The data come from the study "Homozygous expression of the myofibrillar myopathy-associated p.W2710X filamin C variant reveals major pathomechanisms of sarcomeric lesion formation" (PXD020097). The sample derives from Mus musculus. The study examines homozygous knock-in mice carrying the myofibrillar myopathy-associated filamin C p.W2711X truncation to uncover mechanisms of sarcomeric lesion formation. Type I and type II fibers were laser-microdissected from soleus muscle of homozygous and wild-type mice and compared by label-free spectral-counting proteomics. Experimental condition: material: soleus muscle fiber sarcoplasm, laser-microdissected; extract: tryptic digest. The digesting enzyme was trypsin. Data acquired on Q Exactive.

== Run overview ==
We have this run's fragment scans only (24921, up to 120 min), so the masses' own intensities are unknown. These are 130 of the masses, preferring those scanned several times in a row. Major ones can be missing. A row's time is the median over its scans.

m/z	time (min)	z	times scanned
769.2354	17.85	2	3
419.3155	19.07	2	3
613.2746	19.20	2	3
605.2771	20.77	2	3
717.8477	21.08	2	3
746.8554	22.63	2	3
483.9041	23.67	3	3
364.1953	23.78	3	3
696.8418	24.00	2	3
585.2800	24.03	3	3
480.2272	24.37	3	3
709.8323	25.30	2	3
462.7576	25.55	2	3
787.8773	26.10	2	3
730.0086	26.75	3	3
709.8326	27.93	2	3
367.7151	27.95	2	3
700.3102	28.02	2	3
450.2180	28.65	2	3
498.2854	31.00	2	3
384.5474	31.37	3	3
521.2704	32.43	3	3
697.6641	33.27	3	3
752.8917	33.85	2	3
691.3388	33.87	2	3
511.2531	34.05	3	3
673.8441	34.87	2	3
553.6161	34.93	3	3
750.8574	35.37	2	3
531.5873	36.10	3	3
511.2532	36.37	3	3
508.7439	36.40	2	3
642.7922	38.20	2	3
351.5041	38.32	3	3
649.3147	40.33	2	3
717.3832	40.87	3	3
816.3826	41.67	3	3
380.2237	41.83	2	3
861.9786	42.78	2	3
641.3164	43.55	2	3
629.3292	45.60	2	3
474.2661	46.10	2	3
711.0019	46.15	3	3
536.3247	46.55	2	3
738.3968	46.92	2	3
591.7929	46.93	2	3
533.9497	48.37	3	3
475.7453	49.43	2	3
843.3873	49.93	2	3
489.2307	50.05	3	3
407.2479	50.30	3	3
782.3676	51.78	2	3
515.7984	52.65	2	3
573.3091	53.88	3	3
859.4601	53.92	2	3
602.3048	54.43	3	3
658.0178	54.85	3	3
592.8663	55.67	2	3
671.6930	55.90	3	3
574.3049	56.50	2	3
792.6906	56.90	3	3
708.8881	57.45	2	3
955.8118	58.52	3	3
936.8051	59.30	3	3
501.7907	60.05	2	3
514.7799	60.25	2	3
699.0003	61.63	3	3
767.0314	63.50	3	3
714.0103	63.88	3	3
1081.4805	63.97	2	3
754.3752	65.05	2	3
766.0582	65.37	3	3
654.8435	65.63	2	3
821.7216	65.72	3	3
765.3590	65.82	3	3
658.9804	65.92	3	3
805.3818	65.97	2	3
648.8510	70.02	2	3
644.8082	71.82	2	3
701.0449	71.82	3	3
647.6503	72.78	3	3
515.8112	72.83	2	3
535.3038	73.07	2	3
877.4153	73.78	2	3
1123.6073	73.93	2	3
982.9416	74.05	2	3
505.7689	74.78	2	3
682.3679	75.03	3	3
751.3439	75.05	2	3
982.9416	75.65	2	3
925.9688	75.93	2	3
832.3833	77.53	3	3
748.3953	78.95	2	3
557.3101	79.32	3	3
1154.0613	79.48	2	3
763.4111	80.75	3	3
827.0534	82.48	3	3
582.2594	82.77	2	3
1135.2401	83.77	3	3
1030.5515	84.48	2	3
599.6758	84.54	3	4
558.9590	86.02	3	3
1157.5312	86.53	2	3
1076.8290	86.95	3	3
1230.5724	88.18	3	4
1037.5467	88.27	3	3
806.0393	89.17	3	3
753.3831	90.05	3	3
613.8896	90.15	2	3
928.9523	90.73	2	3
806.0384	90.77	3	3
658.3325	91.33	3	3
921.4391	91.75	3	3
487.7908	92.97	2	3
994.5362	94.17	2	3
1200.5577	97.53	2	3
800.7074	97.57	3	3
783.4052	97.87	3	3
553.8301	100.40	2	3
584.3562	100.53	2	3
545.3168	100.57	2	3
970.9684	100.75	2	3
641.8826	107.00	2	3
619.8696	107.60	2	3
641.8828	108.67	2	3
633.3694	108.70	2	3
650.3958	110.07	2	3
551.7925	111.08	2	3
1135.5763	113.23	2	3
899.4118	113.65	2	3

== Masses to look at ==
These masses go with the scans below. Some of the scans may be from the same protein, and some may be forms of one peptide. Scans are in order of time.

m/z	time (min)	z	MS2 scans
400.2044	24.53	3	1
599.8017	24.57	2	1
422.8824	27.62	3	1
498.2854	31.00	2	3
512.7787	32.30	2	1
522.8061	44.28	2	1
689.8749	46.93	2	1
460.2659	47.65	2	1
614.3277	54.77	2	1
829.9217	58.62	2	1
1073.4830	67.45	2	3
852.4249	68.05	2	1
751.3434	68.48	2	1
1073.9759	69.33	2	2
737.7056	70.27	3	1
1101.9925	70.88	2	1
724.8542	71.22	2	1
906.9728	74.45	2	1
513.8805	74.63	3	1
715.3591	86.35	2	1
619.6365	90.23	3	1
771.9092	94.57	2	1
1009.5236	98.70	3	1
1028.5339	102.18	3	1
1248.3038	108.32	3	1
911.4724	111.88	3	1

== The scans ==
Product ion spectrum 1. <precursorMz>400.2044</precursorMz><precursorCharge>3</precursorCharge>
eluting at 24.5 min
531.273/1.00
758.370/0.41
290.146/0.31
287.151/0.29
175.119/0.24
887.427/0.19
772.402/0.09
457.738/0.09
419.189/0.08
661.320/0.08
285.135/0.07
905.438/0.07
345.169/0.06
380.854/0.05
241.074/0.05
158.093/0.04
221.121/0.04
ID: HFRPELEDR
Assignment confidence: 99%
Peak annotations:
m/z 158.093: y_1-NH3
m/z 175.119: y_1
m/z 221.121: b_3 2+
m/z 285.135: b_2
m/z 290.146: y_2
m/z 419.189: y_3
m/z 457.738: y_7 2+
m/z 531.273: y_8 2+
m/z 661.320: y_5
m/z 758.370: y_6

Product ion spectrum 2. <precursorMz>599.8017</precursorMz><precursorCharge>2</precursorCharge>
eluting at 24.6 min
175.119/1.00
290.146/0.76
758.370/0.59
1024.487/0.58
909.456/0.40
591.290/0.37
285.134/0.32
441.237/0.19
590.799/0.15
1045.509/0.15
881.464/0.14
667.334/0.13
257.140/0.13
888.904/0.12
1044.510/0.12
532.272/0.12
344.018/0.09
The same neutral mass as scan 1, at another charge and at about the same time. Recurring here: scan 1's b_2, y_1, y_2 and y_6.
ID: HFRPELEDR
Assignment confidence: 99%
Peak annotations:
m/z 175.119: y_1
m/z 257.140: a_2
m/z 285.134: b_2
m/z 290.146: y_2
m/z 441.237: b_3
m/z 532.272: y_4
m/z 590.799: precursor-H2O 2+
m/z 591.290: precursor-NH3 2+
m/z 667.334: b_5
m/z 758.370: y_6
m/z 881.464: a_7
m/z 909.456: b_7
m/z 1024.487: b_8
m/z 1044.510: y_8-NH3
m/z 1045.509: y_8-NH3 isotope

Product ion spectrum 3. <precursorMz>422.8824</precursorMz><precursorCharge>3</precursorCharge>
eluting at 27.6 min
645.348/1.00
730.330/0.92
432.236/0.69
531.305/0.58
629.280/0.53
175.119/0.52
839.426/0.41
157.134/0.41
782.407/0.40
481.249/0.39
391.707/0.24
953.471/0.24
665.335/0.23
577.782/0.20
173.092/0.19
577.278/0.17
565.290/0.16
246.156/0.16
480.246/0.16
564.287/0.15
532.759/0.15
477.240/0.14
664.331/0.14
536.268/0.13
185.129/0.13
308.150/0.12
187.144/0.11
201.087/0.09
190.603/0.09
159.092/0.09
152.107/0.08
ID: LAENGHNVWAR
Assignment confidence: 99%
Peak annotations:
m/z 157.134: a_2
m/z 159.092: imm(W)
m/z 173.092: int AE-CO
m/z 175.119: y_1
m/z 185.129: b_2
m/z 201.087: int AE
m/z 246.156: y_2
m/z 391.707: y_6 2+
m/z 432.236: y_3
m/z 477.240: y_8 2+
m/z 531.305: y_4
m/z 532.759: y_9-H2O 2+
m/z 577.278: y_10 2+
m/z 577.782: y_10 2+ isotope
m/z 645.348: y_5
m/z 782.407: y_6
m/z 839.426: y_7
m/z 953.471: y_8

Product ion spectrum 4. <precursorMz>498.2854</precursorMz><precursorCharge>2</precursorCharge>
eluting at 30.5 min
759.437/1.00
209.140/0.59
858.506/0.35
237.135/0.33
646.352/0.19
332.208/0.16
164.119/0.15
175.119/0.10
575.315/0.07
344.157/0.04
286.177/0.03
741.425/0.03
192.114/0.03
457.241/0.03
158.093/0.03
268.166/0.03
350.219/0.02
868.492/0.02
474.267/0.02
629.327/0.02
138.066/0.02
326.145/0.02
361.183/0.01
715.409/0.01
ID: HVLATLGER
Assignment confidence: 99%
Peak annotations:
m/z 158.093: y_1-NH3
m/z 175.119: y_1
m/z 209.140: a_2
m/z 237.135: b_2
m/z 268.166: int LAT-H2O
m/z 286.177: int LAT
m/z 332.208: b_3-H2O
m/z 344.157: y_3-NH3
m/z 350.219: b_3
m/z 361.183: y_3
m/z 457.241: y_4-NH3
m/z 474.267: y_4
m/z 575.315: y_5
m/z 629.327: y_6-NH3
m/z 646.352: y_6
m/z 741.425: y_7-H2O
m/z 759.437: y_7
m/z 858.506: y_8

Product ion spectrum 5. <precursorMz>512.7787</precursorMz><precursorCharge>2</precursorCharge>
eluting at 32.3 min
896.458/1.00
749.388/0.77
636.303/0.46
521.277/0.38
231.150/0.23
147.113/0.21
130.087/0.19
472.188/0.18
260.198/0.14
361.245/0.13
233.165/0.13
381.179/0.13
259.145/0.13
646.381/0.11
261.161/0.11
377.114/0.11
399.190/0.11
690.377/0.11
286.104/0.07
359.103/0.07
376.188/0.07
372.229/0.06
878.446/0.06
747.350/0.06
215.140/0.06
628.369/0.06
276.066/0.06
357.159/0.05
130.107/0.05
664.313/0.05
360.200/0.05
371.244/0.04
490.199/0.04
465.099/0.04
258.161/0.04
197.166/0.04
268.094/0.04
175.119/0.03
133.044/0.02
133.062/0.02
ID: KFIDC(+57.02)TLK
Assignment confidence: 99%
Peak annotations:
m/z 130.087: y_1-NH3
m/z 133.044: imm(C(cam))
m/z 147.113: y_1
m/z 215.140: int TL
m/z 233.165: int FI-CO
m/z 258.161: b_2-H2O
m/z 259.145: b_2-NH3
m/z 260.198: y_2
m/z 261.161: int FI
m/z 276.066: int DC(+57.02)
m/z 359.103: int DC(+57.02)T-H2O
m/z 361.245: y_3
m/z 371.244: b_3-H2O
m/z 372.229: b_3-NH3
m/z 376.188: int FID
m/z 377.114: int DC(+57.02)T
m/z 490.199: int IDC(+57.02)T
m/z 521.277: y_4
m/z 636.303: y_5
m/z 664.313: b_5
m/z 747.350: b_6-H2O
m/z 749.388: y_6
m/z 878.446: b_7
m/z 896.458: y_7

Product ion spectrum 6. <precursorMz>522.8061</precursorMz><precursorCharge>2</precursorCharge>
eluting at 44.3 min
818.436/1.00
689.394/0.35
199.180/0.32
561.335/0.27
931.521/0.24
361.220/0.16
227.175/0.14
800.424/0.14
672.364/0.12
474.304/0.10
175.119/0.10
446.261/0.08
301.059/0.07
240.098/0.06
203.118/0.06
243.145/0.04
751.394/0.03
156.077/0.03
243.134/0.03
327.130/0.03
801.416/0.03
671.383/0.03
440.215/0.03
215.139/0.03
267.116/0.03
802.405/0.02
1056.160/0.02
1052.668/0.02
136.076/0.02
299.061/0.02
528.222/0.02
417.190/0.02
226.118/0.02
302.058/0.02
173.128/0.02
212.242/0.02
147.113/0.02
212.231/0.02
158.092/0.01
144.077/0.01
ID: ILEQSLSVR
Assignment confidence: 99%
Peak annotations:
m/z 158.092: y_1-NH3
m/z 175.119: y_1
m/z 199.180: a_2
m/z 215.139: int LE-CO
m/z 227.175: b_2
m/z 243.134: int LE
m/z 361.220: y_3
m/z 474.304: y_4
m/z 561.335: y_5
m/z 671.383: y_6-H2O
m/z 672.364: y_6-NH3
m/z 689.394: y_6
m/z 800.424: y_7-H2O
m/z 801.416: y_7-NH3
m/z 818.436: y_7
m/z 931.521: y_8

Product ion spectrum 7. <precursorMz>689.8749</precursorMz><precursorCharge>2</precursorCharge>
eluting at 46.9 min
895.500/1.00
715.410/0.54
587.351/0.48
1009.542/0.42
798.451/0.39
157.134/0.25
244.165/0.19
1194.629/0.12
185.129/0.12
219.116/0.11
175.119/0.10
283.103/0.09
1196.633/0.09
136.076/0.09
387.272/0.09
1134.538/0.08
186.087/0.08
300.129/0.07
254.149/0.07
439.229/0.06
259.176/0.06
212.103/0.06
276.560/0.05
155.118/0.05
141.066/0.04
ID: ALGQNPT(-18.01)QAEVLR
Assignment confidence: 90%
Peak annotations:
m/z 157.134: a_2
m/z 175.119: y_1
m/z 185.129: b_2
m/z 186.087: int GQ
m/z 212.103: int NP
m/z 300.129: int GQN
m/z 387.272: y_3
m/z 587.351: y_5
m/z 715.410: y_6
m/z 798.451: y_7
m/z 895.500: y_8
m/z 1009.542: y_9
m/z 1194.629: y_11

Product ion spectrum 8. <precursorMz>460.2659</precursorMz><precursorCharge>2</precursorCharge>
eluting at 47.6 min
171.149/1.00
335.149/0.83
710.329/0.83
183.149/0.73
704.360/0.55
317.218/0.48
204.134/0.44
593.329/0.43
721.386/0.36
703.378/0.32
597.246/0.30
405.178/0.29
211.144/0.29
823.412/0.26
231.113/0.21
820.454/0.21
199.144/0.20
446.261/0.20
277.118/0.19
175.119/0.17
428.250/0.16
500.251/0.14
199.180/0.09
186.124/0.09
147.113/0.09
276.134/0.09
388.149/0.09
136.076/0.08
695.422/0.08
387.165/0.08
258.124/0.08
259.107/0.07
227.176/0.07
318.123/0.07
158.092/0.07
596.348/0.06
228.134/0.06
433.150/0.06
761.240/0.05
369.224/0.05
ID: VVQFELGK
Assignment confidence: 99%
Peak annotations:
m/z 147.113: y_1
m/z 171.149: a_2
m/z 186.124: y_2-H2O
m/z 199.144: b_2
m/z 204.134: y_2
m/z 228.134: int VQ
m/z 259.107: int FE-H2O
m/z 276.134: int QF
m/z 277.118: int FE
m/z 317.218: y_3
m/z 387.165: int QFE-H2O
m/z 405.178: int QFE
m/z 428.250: y_4-H2O
m/z 446.261: y_4
m/z 593.329: y_5
m/z 703.378: y_6-H2O
m/z 704.360: y_6-NH3
m/z 721.386: y_6
m/z 820.454: y_7

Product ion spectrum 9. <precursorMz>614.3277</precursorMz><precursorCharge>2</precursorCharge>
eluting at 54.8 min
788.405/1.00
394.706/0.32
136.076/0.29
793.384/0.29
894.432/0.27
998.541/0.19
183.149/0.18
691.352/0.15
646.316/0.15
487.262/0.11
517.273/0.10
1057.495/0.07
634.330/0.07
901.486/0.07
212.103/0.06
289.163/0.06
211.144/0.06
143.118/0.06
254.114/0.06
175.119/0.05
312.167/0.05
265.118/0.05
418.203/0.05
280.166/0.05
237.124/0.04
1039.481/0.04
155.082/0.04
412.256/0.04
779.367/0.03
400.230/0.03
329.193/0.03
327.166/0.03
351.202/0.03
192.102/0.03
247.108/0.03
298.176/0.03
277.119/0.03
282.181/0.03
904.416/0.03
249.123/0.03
ID: ASAPLPGFSAPGR
Assignment confidence: 99%
Peak annotations:
m/z 155.082: int PG
m/z 175.119: y_1
m/z 183.149: int PL-CO
m/z 211.144: int PL
m/z 212.103: b_3-H2O
m/z 282.181: int APL
m/z 312.167: y_3-NH3
m/z 327.166: b_4
m/z 329.193: y_3
m/z 394.706: y_8 2+
m/z 400.230: y_4
m/z 487.262: y_5
m/z 634.330: y_6
m/z 691.352: y_7
m/z 788.405: y_8
m/z 901.486: y_9
m/z 998.541: y_10
Another precursor seems to contribute: GLYTFEVENR (2+), giving y_2 289.163, y_3 418.203, y_4 517.273, y_5 646.316, y_6 793.384, y_7 894.432, y_8 1057.495

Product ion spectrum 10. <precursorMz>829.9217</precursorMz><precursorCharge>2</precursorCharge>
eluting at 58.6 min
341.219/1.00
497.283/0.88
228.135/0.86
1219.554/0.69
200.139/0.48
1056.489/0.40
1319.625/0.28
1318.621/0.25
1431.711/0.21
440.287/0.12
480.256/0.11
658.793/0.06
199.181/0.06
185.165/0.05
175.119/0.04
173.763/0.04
ID: (+57.02)-VALVYGQMNEPPGAR
Assignment confidence: 35%
Next best: other, probability 65%
Peak annotations:
m/z 175.119: y_1
m/z 200.139: a_2
m/z 228.135: b_2
m/z 341.219: b_3
m/z 440.287: b_4
m/z 480.256: y_5-NH3
m/z 497.283: y_5
m/z 1056.489: y_10
m/z 1219.554: y_11
m/z 1318.621: y_12
m/z 1319.625: y_12 isotope
m/z 1431.711: y_13

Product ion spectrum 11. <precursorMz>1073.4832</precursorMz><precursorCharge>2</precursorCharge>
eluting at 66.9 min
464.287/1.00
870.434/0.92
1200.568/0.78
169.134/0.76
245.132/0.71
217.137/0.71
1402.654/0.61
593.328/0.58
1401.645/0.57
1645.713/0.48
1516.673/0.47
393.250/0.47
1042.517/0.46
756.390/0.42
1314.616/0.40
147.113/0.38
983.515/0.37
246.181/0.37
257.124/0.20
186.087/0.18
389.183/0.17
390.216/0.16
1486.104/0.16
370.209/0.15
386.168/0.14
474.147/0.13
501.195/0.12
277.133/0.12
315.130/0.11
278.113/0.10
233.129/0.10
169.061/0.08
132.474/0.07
ID: LMAGQEDSNGC(+57.02)INYEAFVK
Assignment confidence: 99%
Peak annotations:
m/z 147.113: y_1
m/z 186.087: int GQ
m/z 217.137: a_2
m/z 245.132: b_2
m/z 246.181: y_2
m/z 257.124: int AGQ
m/z 278.113: int NY
m/z 315.130: int GQE
m/z 386.168: int AGQE
m/z 393.250: y_3
m/z 464.287: y_4
m/z 593.328: y_5
m/z 756.390: y_6
m/z 870.434: y_7
m/z 983.515: y_8
m/z 1200.568: y_10
m/z 1314.616: y_11
m/z 1401.645: y_12
m/z 1402.654: y_12 isotope
m/z 1516.673: y_13
m/z 1645.713: y_14

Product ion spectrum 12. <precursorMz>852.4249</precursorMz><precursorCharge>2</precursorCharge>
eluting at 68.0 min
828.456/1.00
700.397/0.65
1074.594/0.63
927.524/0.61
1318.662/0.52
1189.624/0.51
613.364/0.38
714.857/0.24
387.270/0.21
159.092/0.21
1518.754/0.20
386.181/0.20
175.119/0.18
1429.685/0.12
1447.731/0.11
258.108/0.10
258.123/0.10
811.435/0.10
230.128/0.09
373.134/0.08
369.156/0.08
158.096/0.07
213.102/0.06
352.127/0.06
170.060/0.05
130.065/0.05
ID: WAQEDFVQSPELVR
Assignment confidence: 99%
Peak annotations:
m/z 159.092: imm(W)
m/z 175.119: y_1
m/z 230.128: a_2
m/z 258.108: int QE
m/z 258.123: b_2
m/z 369.156: b_3-NH3
m/z 373.134: int QED
m/z 386.181: b_3
m/z 387.270: y_3
m/z 613.364: y_5
m/z 700.397: y_6
m/z 714.857: y_12-H2O 2+
m/z 811.435: y_7-NH3
m/z 828.456: y_7
m/z 927.524: y_8
m/z 1074.594: y_9
m/z 1189.624: y_10
m/z 1318.662: y_11
m/z 1429.685: y_12-NH3

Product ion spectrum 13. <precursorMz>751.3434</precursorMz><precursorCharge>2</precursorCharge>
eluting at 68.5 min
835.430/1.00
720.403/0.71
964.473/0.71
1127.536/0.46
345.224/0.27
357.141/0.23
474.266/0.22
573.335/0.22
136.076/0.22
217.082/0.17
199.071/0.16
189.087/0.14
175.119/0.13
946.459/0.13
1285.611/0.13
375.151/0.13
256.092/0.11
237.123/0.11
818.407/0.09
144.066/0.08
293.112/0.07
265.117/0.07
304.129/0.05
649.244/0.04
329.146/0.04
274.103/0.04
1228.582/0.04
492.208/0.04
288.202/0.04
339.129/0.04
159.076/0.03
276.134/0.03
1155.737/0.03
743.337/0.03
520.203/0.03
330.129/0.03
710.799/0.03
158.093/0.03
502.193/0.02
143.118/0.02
ID: DTGTYEDFVEGLR
Assignment confidence: 99%
Peak annotations:
m/z 136.076: imm(Y)
m/z 158.093: y_1-NH3
m/z 159.076: int TG
m/z 175.119: y_1
m/z 189.087: a_2
m/z 199.071: b_2-H2O
m/z 217.082: b_2
m/z 237.123: int TY-CO
m/z 256.092: b_3-H2O
m/z 265.117: int TY
m/z 274.103: b_3
m/z 288.202: y_2
m/z 293.112: int YE
m/z 345.224: y_3
m/z 357.141: b_4-H2O
m/z 375.151: b_4
m/z 474.266: y_4
m/z 520.203: b_5-H2O
m/z 573.335: y_5
m/z 649.244: b_6-H2O
m/z 720.403: y_6
m/z 818.407: y_7-NH3
m/z 835.430: y_7
m/z 946.459: y_8-H2O
m/z 964.473: y_8
m/z 1127.536: y_9
m/z 1228.582: y_10
m/z 1285.611: y_11

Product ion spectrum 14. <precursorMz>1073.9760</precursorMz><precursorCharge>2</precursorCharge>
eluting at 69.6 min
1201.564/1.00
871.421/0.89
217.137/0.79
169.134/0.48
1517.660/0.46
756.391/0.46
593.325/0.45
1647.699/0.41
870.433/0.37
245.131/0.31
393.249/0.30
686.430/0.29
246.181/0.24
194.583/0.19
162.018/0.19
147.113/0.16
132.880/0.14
Against scan 11, this peptide measures about 0.99 Da heavier. Shared peaks include that scan's b_2, y_1, y_2, y_3, y_5 and y_6. Moved by the same mass: that scan's y_7 to 871.421, y_10 to 1201.564, y_13 to 1517.660.
ID: LMAGQEDSNGC(+57.02)IN(+0.98)YEAFVK
Assignment confidence: 80%
Next best: LMAGQEDSN(+0.98)GC(+57.02)INYEAFVK, probability 15%
Peak annotations for the leading candidate:
m/z 147.113: y_1
m/z 217.137: a_2
m/z 245.131: b_2
m/z 246.181: y_2
m/z 393.249: y_3
m/z 593.325: y_5
m/z 756.391: y_6
m/z 871.421: y_7
m/z 1201.564: y_10
m/z 1517.660: y_13

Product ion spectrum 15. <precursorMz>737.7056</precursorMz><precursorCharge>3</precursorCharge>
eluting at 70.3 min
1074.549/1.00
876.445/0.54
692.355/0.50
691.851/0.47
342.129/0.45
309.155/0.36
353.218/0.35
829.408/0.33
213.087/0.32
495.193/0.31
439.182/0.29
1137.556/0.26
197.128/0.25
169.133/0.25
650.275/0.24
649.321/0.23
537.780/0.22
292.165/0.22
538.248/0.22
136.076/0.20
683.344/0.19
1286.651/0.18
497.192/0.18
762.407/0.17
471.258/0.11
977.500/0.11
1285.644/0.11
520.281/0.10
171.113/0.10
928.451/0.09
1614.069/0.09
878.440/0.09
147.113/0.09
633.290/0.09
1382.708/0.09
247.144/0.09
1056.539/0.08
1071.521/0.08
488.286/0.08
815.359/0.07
ID: YKPVPDEPPNPTNIEEMLK
Assignment confidence: 99%
Peak annotations:
m/z 136.076: imm(Y)
m/z 147.113: y_1
m/z 169.133: int PV-CO
m/z 197.128: int PV
m/z 213.087: int PD
m/z 292.165: b_2
m/z 309.155: int PPN
m/z 342.129: int PDE
m/z 439.182: int PDEP
m/z 471.258: b_4-NH3
m/z 488.286: b_4
m/z 520.281: y_4
m/z 537.780: y_9 2+
m/z 538.248: int PVPDE
m/z 649.321: y_5
m/z 650.275: int PDEPPN
m/z 683.344: b_6-NH3
m/z 691.851: y_12 2+
m/z 692.355: y_12 2+ isotope
m/z 762.407: y_6
m/z 829.408: b_7
m/z 876.445: y_7
m/z 977.500: y_8
m/z 1056.539: y_9-H2O
m/z 1074.549: y_9
m/z 1137.556: b_10
m/z 1285.644: y_11
m/z 1382.708: y_12

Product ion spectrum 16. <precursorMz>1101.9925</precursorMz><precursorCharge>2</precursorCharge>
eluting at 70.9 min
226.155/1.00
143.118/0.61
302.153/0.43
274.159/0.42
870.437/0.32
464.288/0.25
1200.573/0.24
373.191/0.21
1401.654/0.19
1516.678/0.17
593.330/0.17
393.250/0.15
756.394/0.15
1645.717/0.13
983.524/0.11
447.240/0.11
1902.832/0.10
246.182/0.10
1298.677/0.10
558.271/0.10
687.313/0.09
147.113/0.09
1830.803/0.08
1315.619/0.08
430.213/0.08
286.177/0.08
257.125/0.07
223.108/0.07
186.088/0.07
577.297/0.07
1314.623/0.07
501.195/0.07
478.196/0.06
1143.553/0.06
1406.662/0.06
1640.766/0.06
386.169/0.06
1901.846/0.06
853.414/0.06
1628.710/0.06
Compared with scan 11, this peptide measures about 57.02 Da heavier. Shared peaks include scan 11's y_6, y_7, y_8, y_10, y_11, y_12, y_13 and y_14. Shifted by that mass: scan 11's b_2 to 302.153.
ID: (+57.02)-LMAGQEDSNGC(+57.02)INYEAFVK
Assignment confidence: 65%
Next best: LM(+57.02)AGQEDSNGC(+57.02)INYEAFVK, probability 5%; other, probability 30%
Peak annotations for the leading candidate:
m/z 143.118: a_1
m/z 147.113: y_1
m/z 186.088: int GQ
m/z 246.182: y_2
m/z 257.125: int AGQ
m/z 274.159: a_2
m/z 302.153: b_2
m/z 373.191: b_3
m/z 386.169: int AGQE
m/z 393.250: y_3
m/z 430.213: b_4
m/z 464.288: y_4
m/z 478.196: int NYEA
m/z 558.271: b_5
m/z 593.330: y_5
m/z 687.313: b_6
m/z 756.394: y_6
m/z 853.414: y_7-NH3
m/z 870.437: y_7
m/z 983.524: y_8
m/z 1143.553: y_9
m/z 1200.573: y_10
m/z 1314.623: y_11
m/z 1315.619: y_11 isotope
m/z 1401.654: y_12
m/z 1516.678: y_13
m/z 1645.717: y_14
m/z 1830.803: y_16
m/z 1901.846: y_17

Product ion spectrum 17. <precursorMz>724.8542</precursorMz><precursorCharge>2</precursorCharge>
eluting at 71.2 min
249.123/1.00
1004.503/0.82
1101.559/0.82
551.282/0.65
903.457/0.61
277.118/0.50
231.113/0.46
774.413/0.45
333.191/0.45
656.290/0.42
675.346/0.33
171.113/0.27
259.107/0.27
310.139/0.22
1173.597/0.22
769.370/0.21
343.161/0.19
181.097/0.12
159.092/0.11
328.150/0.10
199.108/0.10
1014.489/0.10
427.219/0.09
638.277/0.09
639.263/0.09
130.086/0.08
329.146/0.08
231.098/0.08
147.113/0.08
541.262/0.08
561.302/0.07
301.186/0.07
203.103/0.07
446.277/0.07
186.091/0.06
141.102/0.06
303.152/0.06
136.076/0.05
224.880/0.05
ID: EFAPTEVNDIWK
Assignment confidence: 99%
Peak annotations:
m/z 130.086: y_1-NH3
m/z 147.113: y_1
m/z 159.092: imm(W)
m/z 171.113: int PT-CO
m/z 181.097: int PT-H2O
m/z 199.108: int PT
m/z 203.103: int TE-CO
m/z 231.098: int TE
m/z 249.123: a_2
m/z 259.107: b_2-H2O
m/z 277.118: b_2
m/z 310.139: int PTE-H2O
m/z 328.150: int PTE
m/z 329.146: int VND
m/z 333.191: y_2
m/z 343.161: int EVN
m/z 427.219: int PTEV
m/z 446.277: y_3
m/z 541.262: int PTEVN
m/z 551.282: y_9 2+
m/z 561.302: y_4
m/z 656.290: int PTEVND
m/z 675.346: y_5
m/z 774.413: y_6
m/z 903.457: y_7
m/z 1004.503: y_8
m/z 1101.559: y_9

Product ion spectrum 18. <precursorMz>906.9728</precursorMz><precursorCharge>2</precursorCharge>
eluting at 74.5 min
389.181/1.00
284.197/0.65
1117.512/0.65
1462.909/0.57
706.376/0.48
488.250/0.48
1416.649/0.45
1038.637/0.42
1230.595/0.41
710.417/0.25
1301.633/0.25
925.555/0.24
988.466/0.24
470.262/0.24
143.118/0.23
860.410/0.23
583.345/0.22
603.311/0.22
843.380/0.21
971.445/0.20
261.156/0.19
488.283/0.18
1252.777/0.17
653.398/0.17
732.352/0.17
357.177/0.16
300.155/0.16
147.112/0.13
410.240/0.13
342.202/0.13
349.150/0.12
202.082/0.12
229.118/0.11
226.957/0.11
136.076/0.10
ID: GIILDALEQQEDNINK
Assignment confidence: 99%
Peak annotations:
m/z 143.118: a_2
m/z 147.112: y_1
m/z 229.118: int LD
m/z 261.156: y_2
m/z 284.197: b_3
m/z 300.155: int LDA
m/z 342.202: int ILD
m/z 488.283: y_4
m/z 583.345: b_6
m/z 603.311: y_5
m/z 732.352: y_6
m/z 843.380: y_7-NH3
m/z 860.410: y_7
m/z 971.445: y_8-NH3
m/z 988.466: y_8
m/z 1117.512: y_9
m/z 1230.595: y_10
m/z 1301.633: y_11
m/z 1416.649: y_12

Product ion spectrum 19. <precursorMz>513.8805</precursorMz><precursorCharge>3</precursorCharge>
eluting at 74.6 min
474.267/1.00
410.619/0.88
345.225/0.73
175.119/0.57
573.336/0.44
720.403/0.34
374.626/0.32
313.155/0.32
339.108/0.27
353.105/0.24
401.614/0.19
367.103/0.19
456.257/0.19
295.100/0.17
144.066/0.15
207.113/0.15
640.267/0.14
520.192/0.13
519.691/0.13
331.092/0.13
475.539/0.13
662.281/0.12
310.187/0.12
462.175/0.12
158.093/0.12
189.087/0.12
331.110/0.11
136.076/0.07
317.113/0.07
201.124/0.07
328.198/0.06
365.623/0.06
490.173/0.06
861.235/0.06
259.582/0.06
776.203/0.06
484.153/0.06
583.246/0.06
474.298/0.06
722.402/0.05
Against scan 13, this peptide measures about 37.95 Da heavier. The peaks in common include scan 13's y_1, y_3, y_4, y_5 and y_6.
ID: DTGTYEDFVEGLR with a calcium ion in place of two protons (+37.947 Da); the site is not settled
Assignment confidence: 90%
Peak annotations:
m/z 136.076: imm(Y)
m/z 158.093: y_1-NH3
m/z 175.119: y_1
m/z 189.087: a_2
m/z 328.198: y_3-NH3
m/z 345.225: y_3
m/z 456.257: y_4-H2O
m/z 474.267: y_4
m/z 475.539: y_12 3+
m/z 573.336: y_5
m/z 583.246: y_9 2+
m/z 662.281: y_11 2+
m/z 720.403: y_6

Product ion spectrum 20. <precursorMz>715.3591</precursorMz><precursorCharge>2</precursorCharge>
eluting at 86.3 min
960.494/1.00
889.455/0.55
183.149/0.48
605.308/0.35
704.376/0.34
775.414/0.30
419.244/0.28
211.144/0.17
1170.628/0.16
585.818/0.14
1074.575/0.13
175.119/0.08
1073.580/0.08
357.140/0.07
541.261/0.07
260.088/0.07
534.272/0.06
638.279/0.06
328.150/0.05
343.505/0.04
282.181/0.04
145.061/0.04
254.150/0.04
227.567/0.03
ID: SGDPIANAVADMLR
Assignment confidence: 99%
Peak annotations:
m/z 145.061: b_2
m/z 175.119: y_1
m/z 183.149: int PI-CO
m/z 211.144: int PI
m/z 260.088: b_3
m/z 282.181: int PIA
m/z 357.140: b_4
m/z 419.244: y_3
m/z 534.272: y_4
m/z 541.261: b_6
m/z 585.818: y_11 2+
m/z 605.308: y_5
m/z 638.279: b_7-NH3
m/z 704.376: y_6
m/z 775.414: y_7
m/z 889.455: y_8
m/z 960.494: y_9
m/z 1073.580: y_10
m/z 1170.628: y_11

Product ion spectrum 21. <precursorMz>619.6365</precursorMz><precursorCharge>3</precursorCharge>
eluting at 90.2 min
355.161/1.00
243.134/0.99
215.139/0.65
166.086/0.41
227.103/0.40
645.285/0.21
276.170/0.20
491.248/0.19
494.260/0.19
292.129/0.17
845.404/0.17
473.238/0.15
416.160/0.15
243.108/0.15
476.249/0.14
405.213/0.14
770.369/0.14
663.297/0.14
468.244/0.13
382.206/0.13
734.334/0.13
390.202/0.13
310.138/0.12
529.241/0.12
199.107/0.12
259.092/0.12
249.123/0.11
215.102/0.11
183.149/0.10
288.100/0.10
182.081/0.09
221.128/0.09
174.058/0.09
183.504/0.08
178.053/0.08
ID: IEFTPEQIEEFKEAF
Assignment confidence: 99%
Peak annotations:
m/z 166.086: y_1
m/z 199.107: int TP
m/z 215.139: a_2
m/z 221.128: int FT-CO
m/z 227.103: int PE
m/z 243.134: b_2
m/z 249.123: int FT
m/z 259.092: int EE
m/z 276.170: int FK
m/z 355.161: int PEQ
m/z 390.202: b_3
m/z 405.213: int EFK
m/z 468.244: int PEQI
m/z 473.238: b_4-H2O
m/z 476.249: y_4-H2O
m/z 491.248: b_4
m/z 494.260: y_4
m/z 770.369: y_6
m/z 845.404: b_7

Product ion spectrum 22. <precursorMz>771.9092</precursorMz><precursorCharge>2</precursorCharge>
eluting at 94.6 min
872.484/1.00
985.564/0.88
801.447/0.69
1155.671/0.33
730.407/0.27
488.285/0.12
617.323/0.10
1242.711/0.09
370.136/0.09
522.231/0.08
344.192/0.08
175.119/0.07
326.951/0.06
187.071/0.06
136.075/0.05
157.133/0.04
ID: GEGGSGLLAAIEEAIR
Assignment confidence: 99%
Peak annotations:
m/z 175.119: y_1
m/z 187.071: b_2
m/z 370.136: b_5-H2O
m/z 488.285: y_4
m/z 617.323: y_5
m/z 730.407: y_6
m/z 801.447: y_7
m/z 872.484: y_8
m/z 985.564: y_9
m/z 1155.671: y_11
m/z 1242.711: y_12

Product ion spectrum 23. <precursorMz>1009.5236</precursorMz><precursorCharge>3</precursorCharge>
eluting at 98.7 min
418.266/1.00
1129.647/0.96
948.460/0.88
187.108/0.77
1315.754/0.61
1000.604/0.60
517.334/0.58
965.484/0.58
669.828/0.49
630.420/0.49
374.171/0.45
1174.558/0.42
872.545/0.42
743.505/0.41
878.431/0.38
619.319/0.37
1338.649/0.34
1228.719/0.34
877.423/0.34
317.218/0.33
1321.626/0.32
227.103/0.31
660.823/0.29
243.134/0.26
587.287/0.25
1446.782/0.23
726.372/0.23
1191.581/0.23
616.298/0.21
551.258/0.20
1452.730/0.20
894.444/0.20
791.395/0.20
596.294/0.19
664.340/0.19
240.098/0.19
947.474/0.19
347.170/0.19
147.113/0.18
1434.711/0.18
ID: QFAPIHAEAPEFIEMSVEQEILVTGIK
Assignment confidence: 99%
Peak annotations:
m/z 147.113: y_1
m/z 187.108: int SV
m/z 227.103: int PE
m/z 243.134: int IE
m/z 317.218: y_3
m/z 347.170: b_3
m/z 374.171: int PEF
m/z 418.266: y_4
m/z 517.334: y_5
m/z 587.287: b_11-H2O 2+
m/z 596.294: b_11 2+
m/z 616.298: int PEFIE
m/z 619.319: int PIHAEA
m/z 630.420: y_6
m/z 660.823: b_12-H2O 2+
m/z 669.828: b_12 2+
m/z 726.372: b_13 2+
m/z 743.505: y_7
m/z 872.545: y_8
m/z 877.423: b_8-NH3
m/z 878.431: b_8-NH3 isotope
m/z 894.444: b_8
m/z 947.474: b_9-H2O
m/z 948.460: b_9-NH3
m/z 965.484: b_9
m/z 1000.604: y_9
m/z 1129.647: y_10
m/z 1174.558: b_11-NH3
m/z 1191.581: b_11
m/z 1228.719: y_11
m/z 1315.754: y_12
m/z 1321.626: b_12-NH3
m/z 1338.649: b_12
m/z 1434.711: b_13-NH3
m/z 1446.782: y_13

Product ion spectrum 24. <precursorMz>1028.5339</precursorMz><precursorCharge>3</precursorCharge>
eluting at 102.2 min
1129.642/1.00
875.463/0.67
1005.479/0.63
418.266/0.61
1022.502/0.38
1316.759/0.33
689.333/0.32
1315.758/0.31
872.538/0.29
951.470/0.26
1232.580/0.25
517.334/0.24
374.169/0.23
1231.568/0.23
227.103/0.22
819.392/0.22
ID: QFAPIH(+57.02)AEAPEFIEMSVEQEILVTGIK
Assignment confidence: 15%
Next best: (+57.02)-QFAPIHAEAPEFIEMSVEQEILVTGIK, probability 10%; other, probability 75%
Peak annotations for the leading candidate:
m/z 227.103: int PE
m/z 374.169: int PEF
m/z 418.266: y_4
m/z 517.334: y_5
m/z 689.333: b_12-H2O 2+
m/z 819.392: b_14 2+
m/z 872.538: y_8
m/z 951.470: b_8
m/z 1005.479: b_9-NH3
m/z 1022.502: b_9
m/z 1129.642: y_10
m/z 1231.568: b_11-NH3
m/z 1232.580: b_11-NH3 isotope
m/z 1315.758: y_12
m/z 1316.759: y_12 isotope

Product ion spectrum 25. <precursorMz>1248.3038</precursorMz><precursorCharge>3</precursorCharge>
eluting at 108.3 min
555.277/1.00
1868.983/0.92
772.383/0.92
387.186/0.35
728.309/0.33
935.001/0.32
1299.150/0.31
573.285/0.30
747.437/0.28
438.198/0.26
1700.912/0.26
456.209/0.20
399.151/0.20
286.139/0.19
ID: (+27.99)-GSITSVQAIYVPADDLTDPAPATTFAHLDATTVLSR
Assignment confidence: 40%
Next best: other, probability 60%
Peak annotations:
m/z 286.139: b_3
m/z 387.186: b_4
m/z 399.151: int PADD
m/z 456.209: b_5-H2O
m/z 555.277: b_6-H2O
m/z 573.285: b_6
m/z 747.437: y_7
m/z 772.383: b_8
m/z 935.001: y_18 2+
m/z 1700.912: y_16
m/z 1868.983: y_18

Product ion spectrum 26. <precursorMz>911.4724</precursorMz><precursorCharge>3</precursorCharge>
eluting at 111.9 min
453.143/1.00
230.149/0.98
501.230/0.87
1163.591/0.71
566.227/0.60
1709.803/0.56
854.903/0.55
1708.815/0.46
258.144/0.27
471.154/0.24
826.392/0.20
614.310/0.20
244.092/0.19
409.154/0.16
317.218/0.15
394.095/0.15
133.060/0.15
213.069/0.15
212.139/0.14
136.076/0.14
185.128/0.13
ID: (+57.02)-SLQDIIAILGMDELSEEDKLTVSR
Assignment confidence: 35%
Next best: other, probability 65%
Peak annotations:
m/z 185.128: int IA
m/z 230.149: a_2
m/z 244.092: int QD
m/z 258.144: b_2
m/z 501.230: b_4
m/z 614.310: b_5
m/z 826.392: y_14 2+
m/z 854.903: y_15 2+
m/z 1163.591: y_10
m/z 1708.815: y_15

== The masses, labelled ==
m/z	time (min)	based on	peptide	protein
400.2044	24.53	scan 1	HFRPELEDR	Ndufv1
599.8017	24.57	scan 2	HFRPELEDR	Ndufv1
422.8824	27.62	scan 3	LAENGHNVWAR	Ryr1
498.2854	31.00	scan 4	HVLATLGER	Myl3
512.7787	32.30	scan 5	KFIDC(+57.02)TLK	Klhl41
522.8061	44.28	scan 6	ILEQSLSVR	Ryr1
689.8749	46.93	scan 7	ALGQNPT(-18.01)QAEVLR	Myl3
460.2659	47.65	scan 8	VVQFELGK	Ryr1
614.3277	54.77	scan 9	ASAPLPGFSAPGR	Hspb6
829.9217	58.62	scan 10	(+57.02)-VALVYGQMNEPPGAR (only a guess)	Atp5f1b, if the peptide is right
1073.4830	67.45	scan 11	LMAGQEDSNGC(+57.02)INYEAFVK	Myl3
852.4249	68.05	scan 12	WAQEDFVQSPELVR	Ryr1
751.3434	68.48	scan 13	DTGTYEDFVEGLR	Myl3
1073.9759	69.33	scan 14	LMAGQEDSNGC(+57.02)IN(+0.98)YEAFVK (site uncertain)	Myl3
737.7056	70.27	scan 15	YKPVPDEPPNPTNIEEMLK	Tmod4
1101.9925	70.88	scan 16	(+57.02)-LMAGQEDSNGC(+57.02)INYEAFVK (uncertain)	Myl3, if the peptide is right
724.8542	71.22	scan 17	EFAPTEVNDIWK	Klhl41
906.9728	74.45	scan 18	GIILDALEQQEDNINK	Arl6ip5
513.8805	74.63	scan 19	DTGTYEDFVEGLR, carrying a calcium ion in place of two protons (+37.947 Da) at an undetermined site	Myl3
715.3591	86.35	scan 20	SGDPIANAVADMLR	Tmod4
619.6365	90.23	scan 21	IEFTPEQIEEFKEAF	Myl3
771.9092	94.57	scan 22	GEGGSGLLAAIEEAIR	Ryr1
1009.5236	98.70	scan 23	QFAPIHAEAPEFIEMSVEQEILVTGIK	Atp5f1b
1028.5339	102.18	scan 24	QFAPIH(+57.02)AEAPEFIEMSVEQEILVTGIK (only a guess)	Atp5f1b, if the peptide is right
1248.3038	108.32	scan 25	(+27.99)-GSITSVQAIYVPADDLTDPAPATTFAHLDATTVLSR (only a guess)	Atp5f1b, if the peptide is right
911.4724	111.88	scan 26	(+57.02)-SLQDIIAILGMDELSEEDKLTVSR (only a guess)	Atp5f1b, if the peptide is right

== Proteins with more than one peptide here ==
- Scans 3, 6, 8, 12 and 22: 5 peptides of Ryanodine receptor 1 (Ryr1, E9PZQ0). These scans cover residues 69-77, 989-999, 1562-1569, 2106-2119 and 2371-2386 of its 5035 residues.
- Scans 4, 7, 11, 13, 14, 19 and 21: 5 peptides of Myosin light chain 3 (Myl3, P09542). These scans cover residues 53-67, 91-103, 135-147, 164-172 and 181-199 of its 204 residues. Scan 16 may belong here too.
- Scans 5 and 17: 2 peptides of Kelch-like protein 41 (Klhl41, A2AUC9). These scans cover residues 31-38 and 559-570 of its 606 residues.
- Scans 15 and 20: 2 peptides of Tropomodulin-4 (Tmod4, Q9JLH8). These scans cover residues 170-188 and 236-249 of its 345 residues.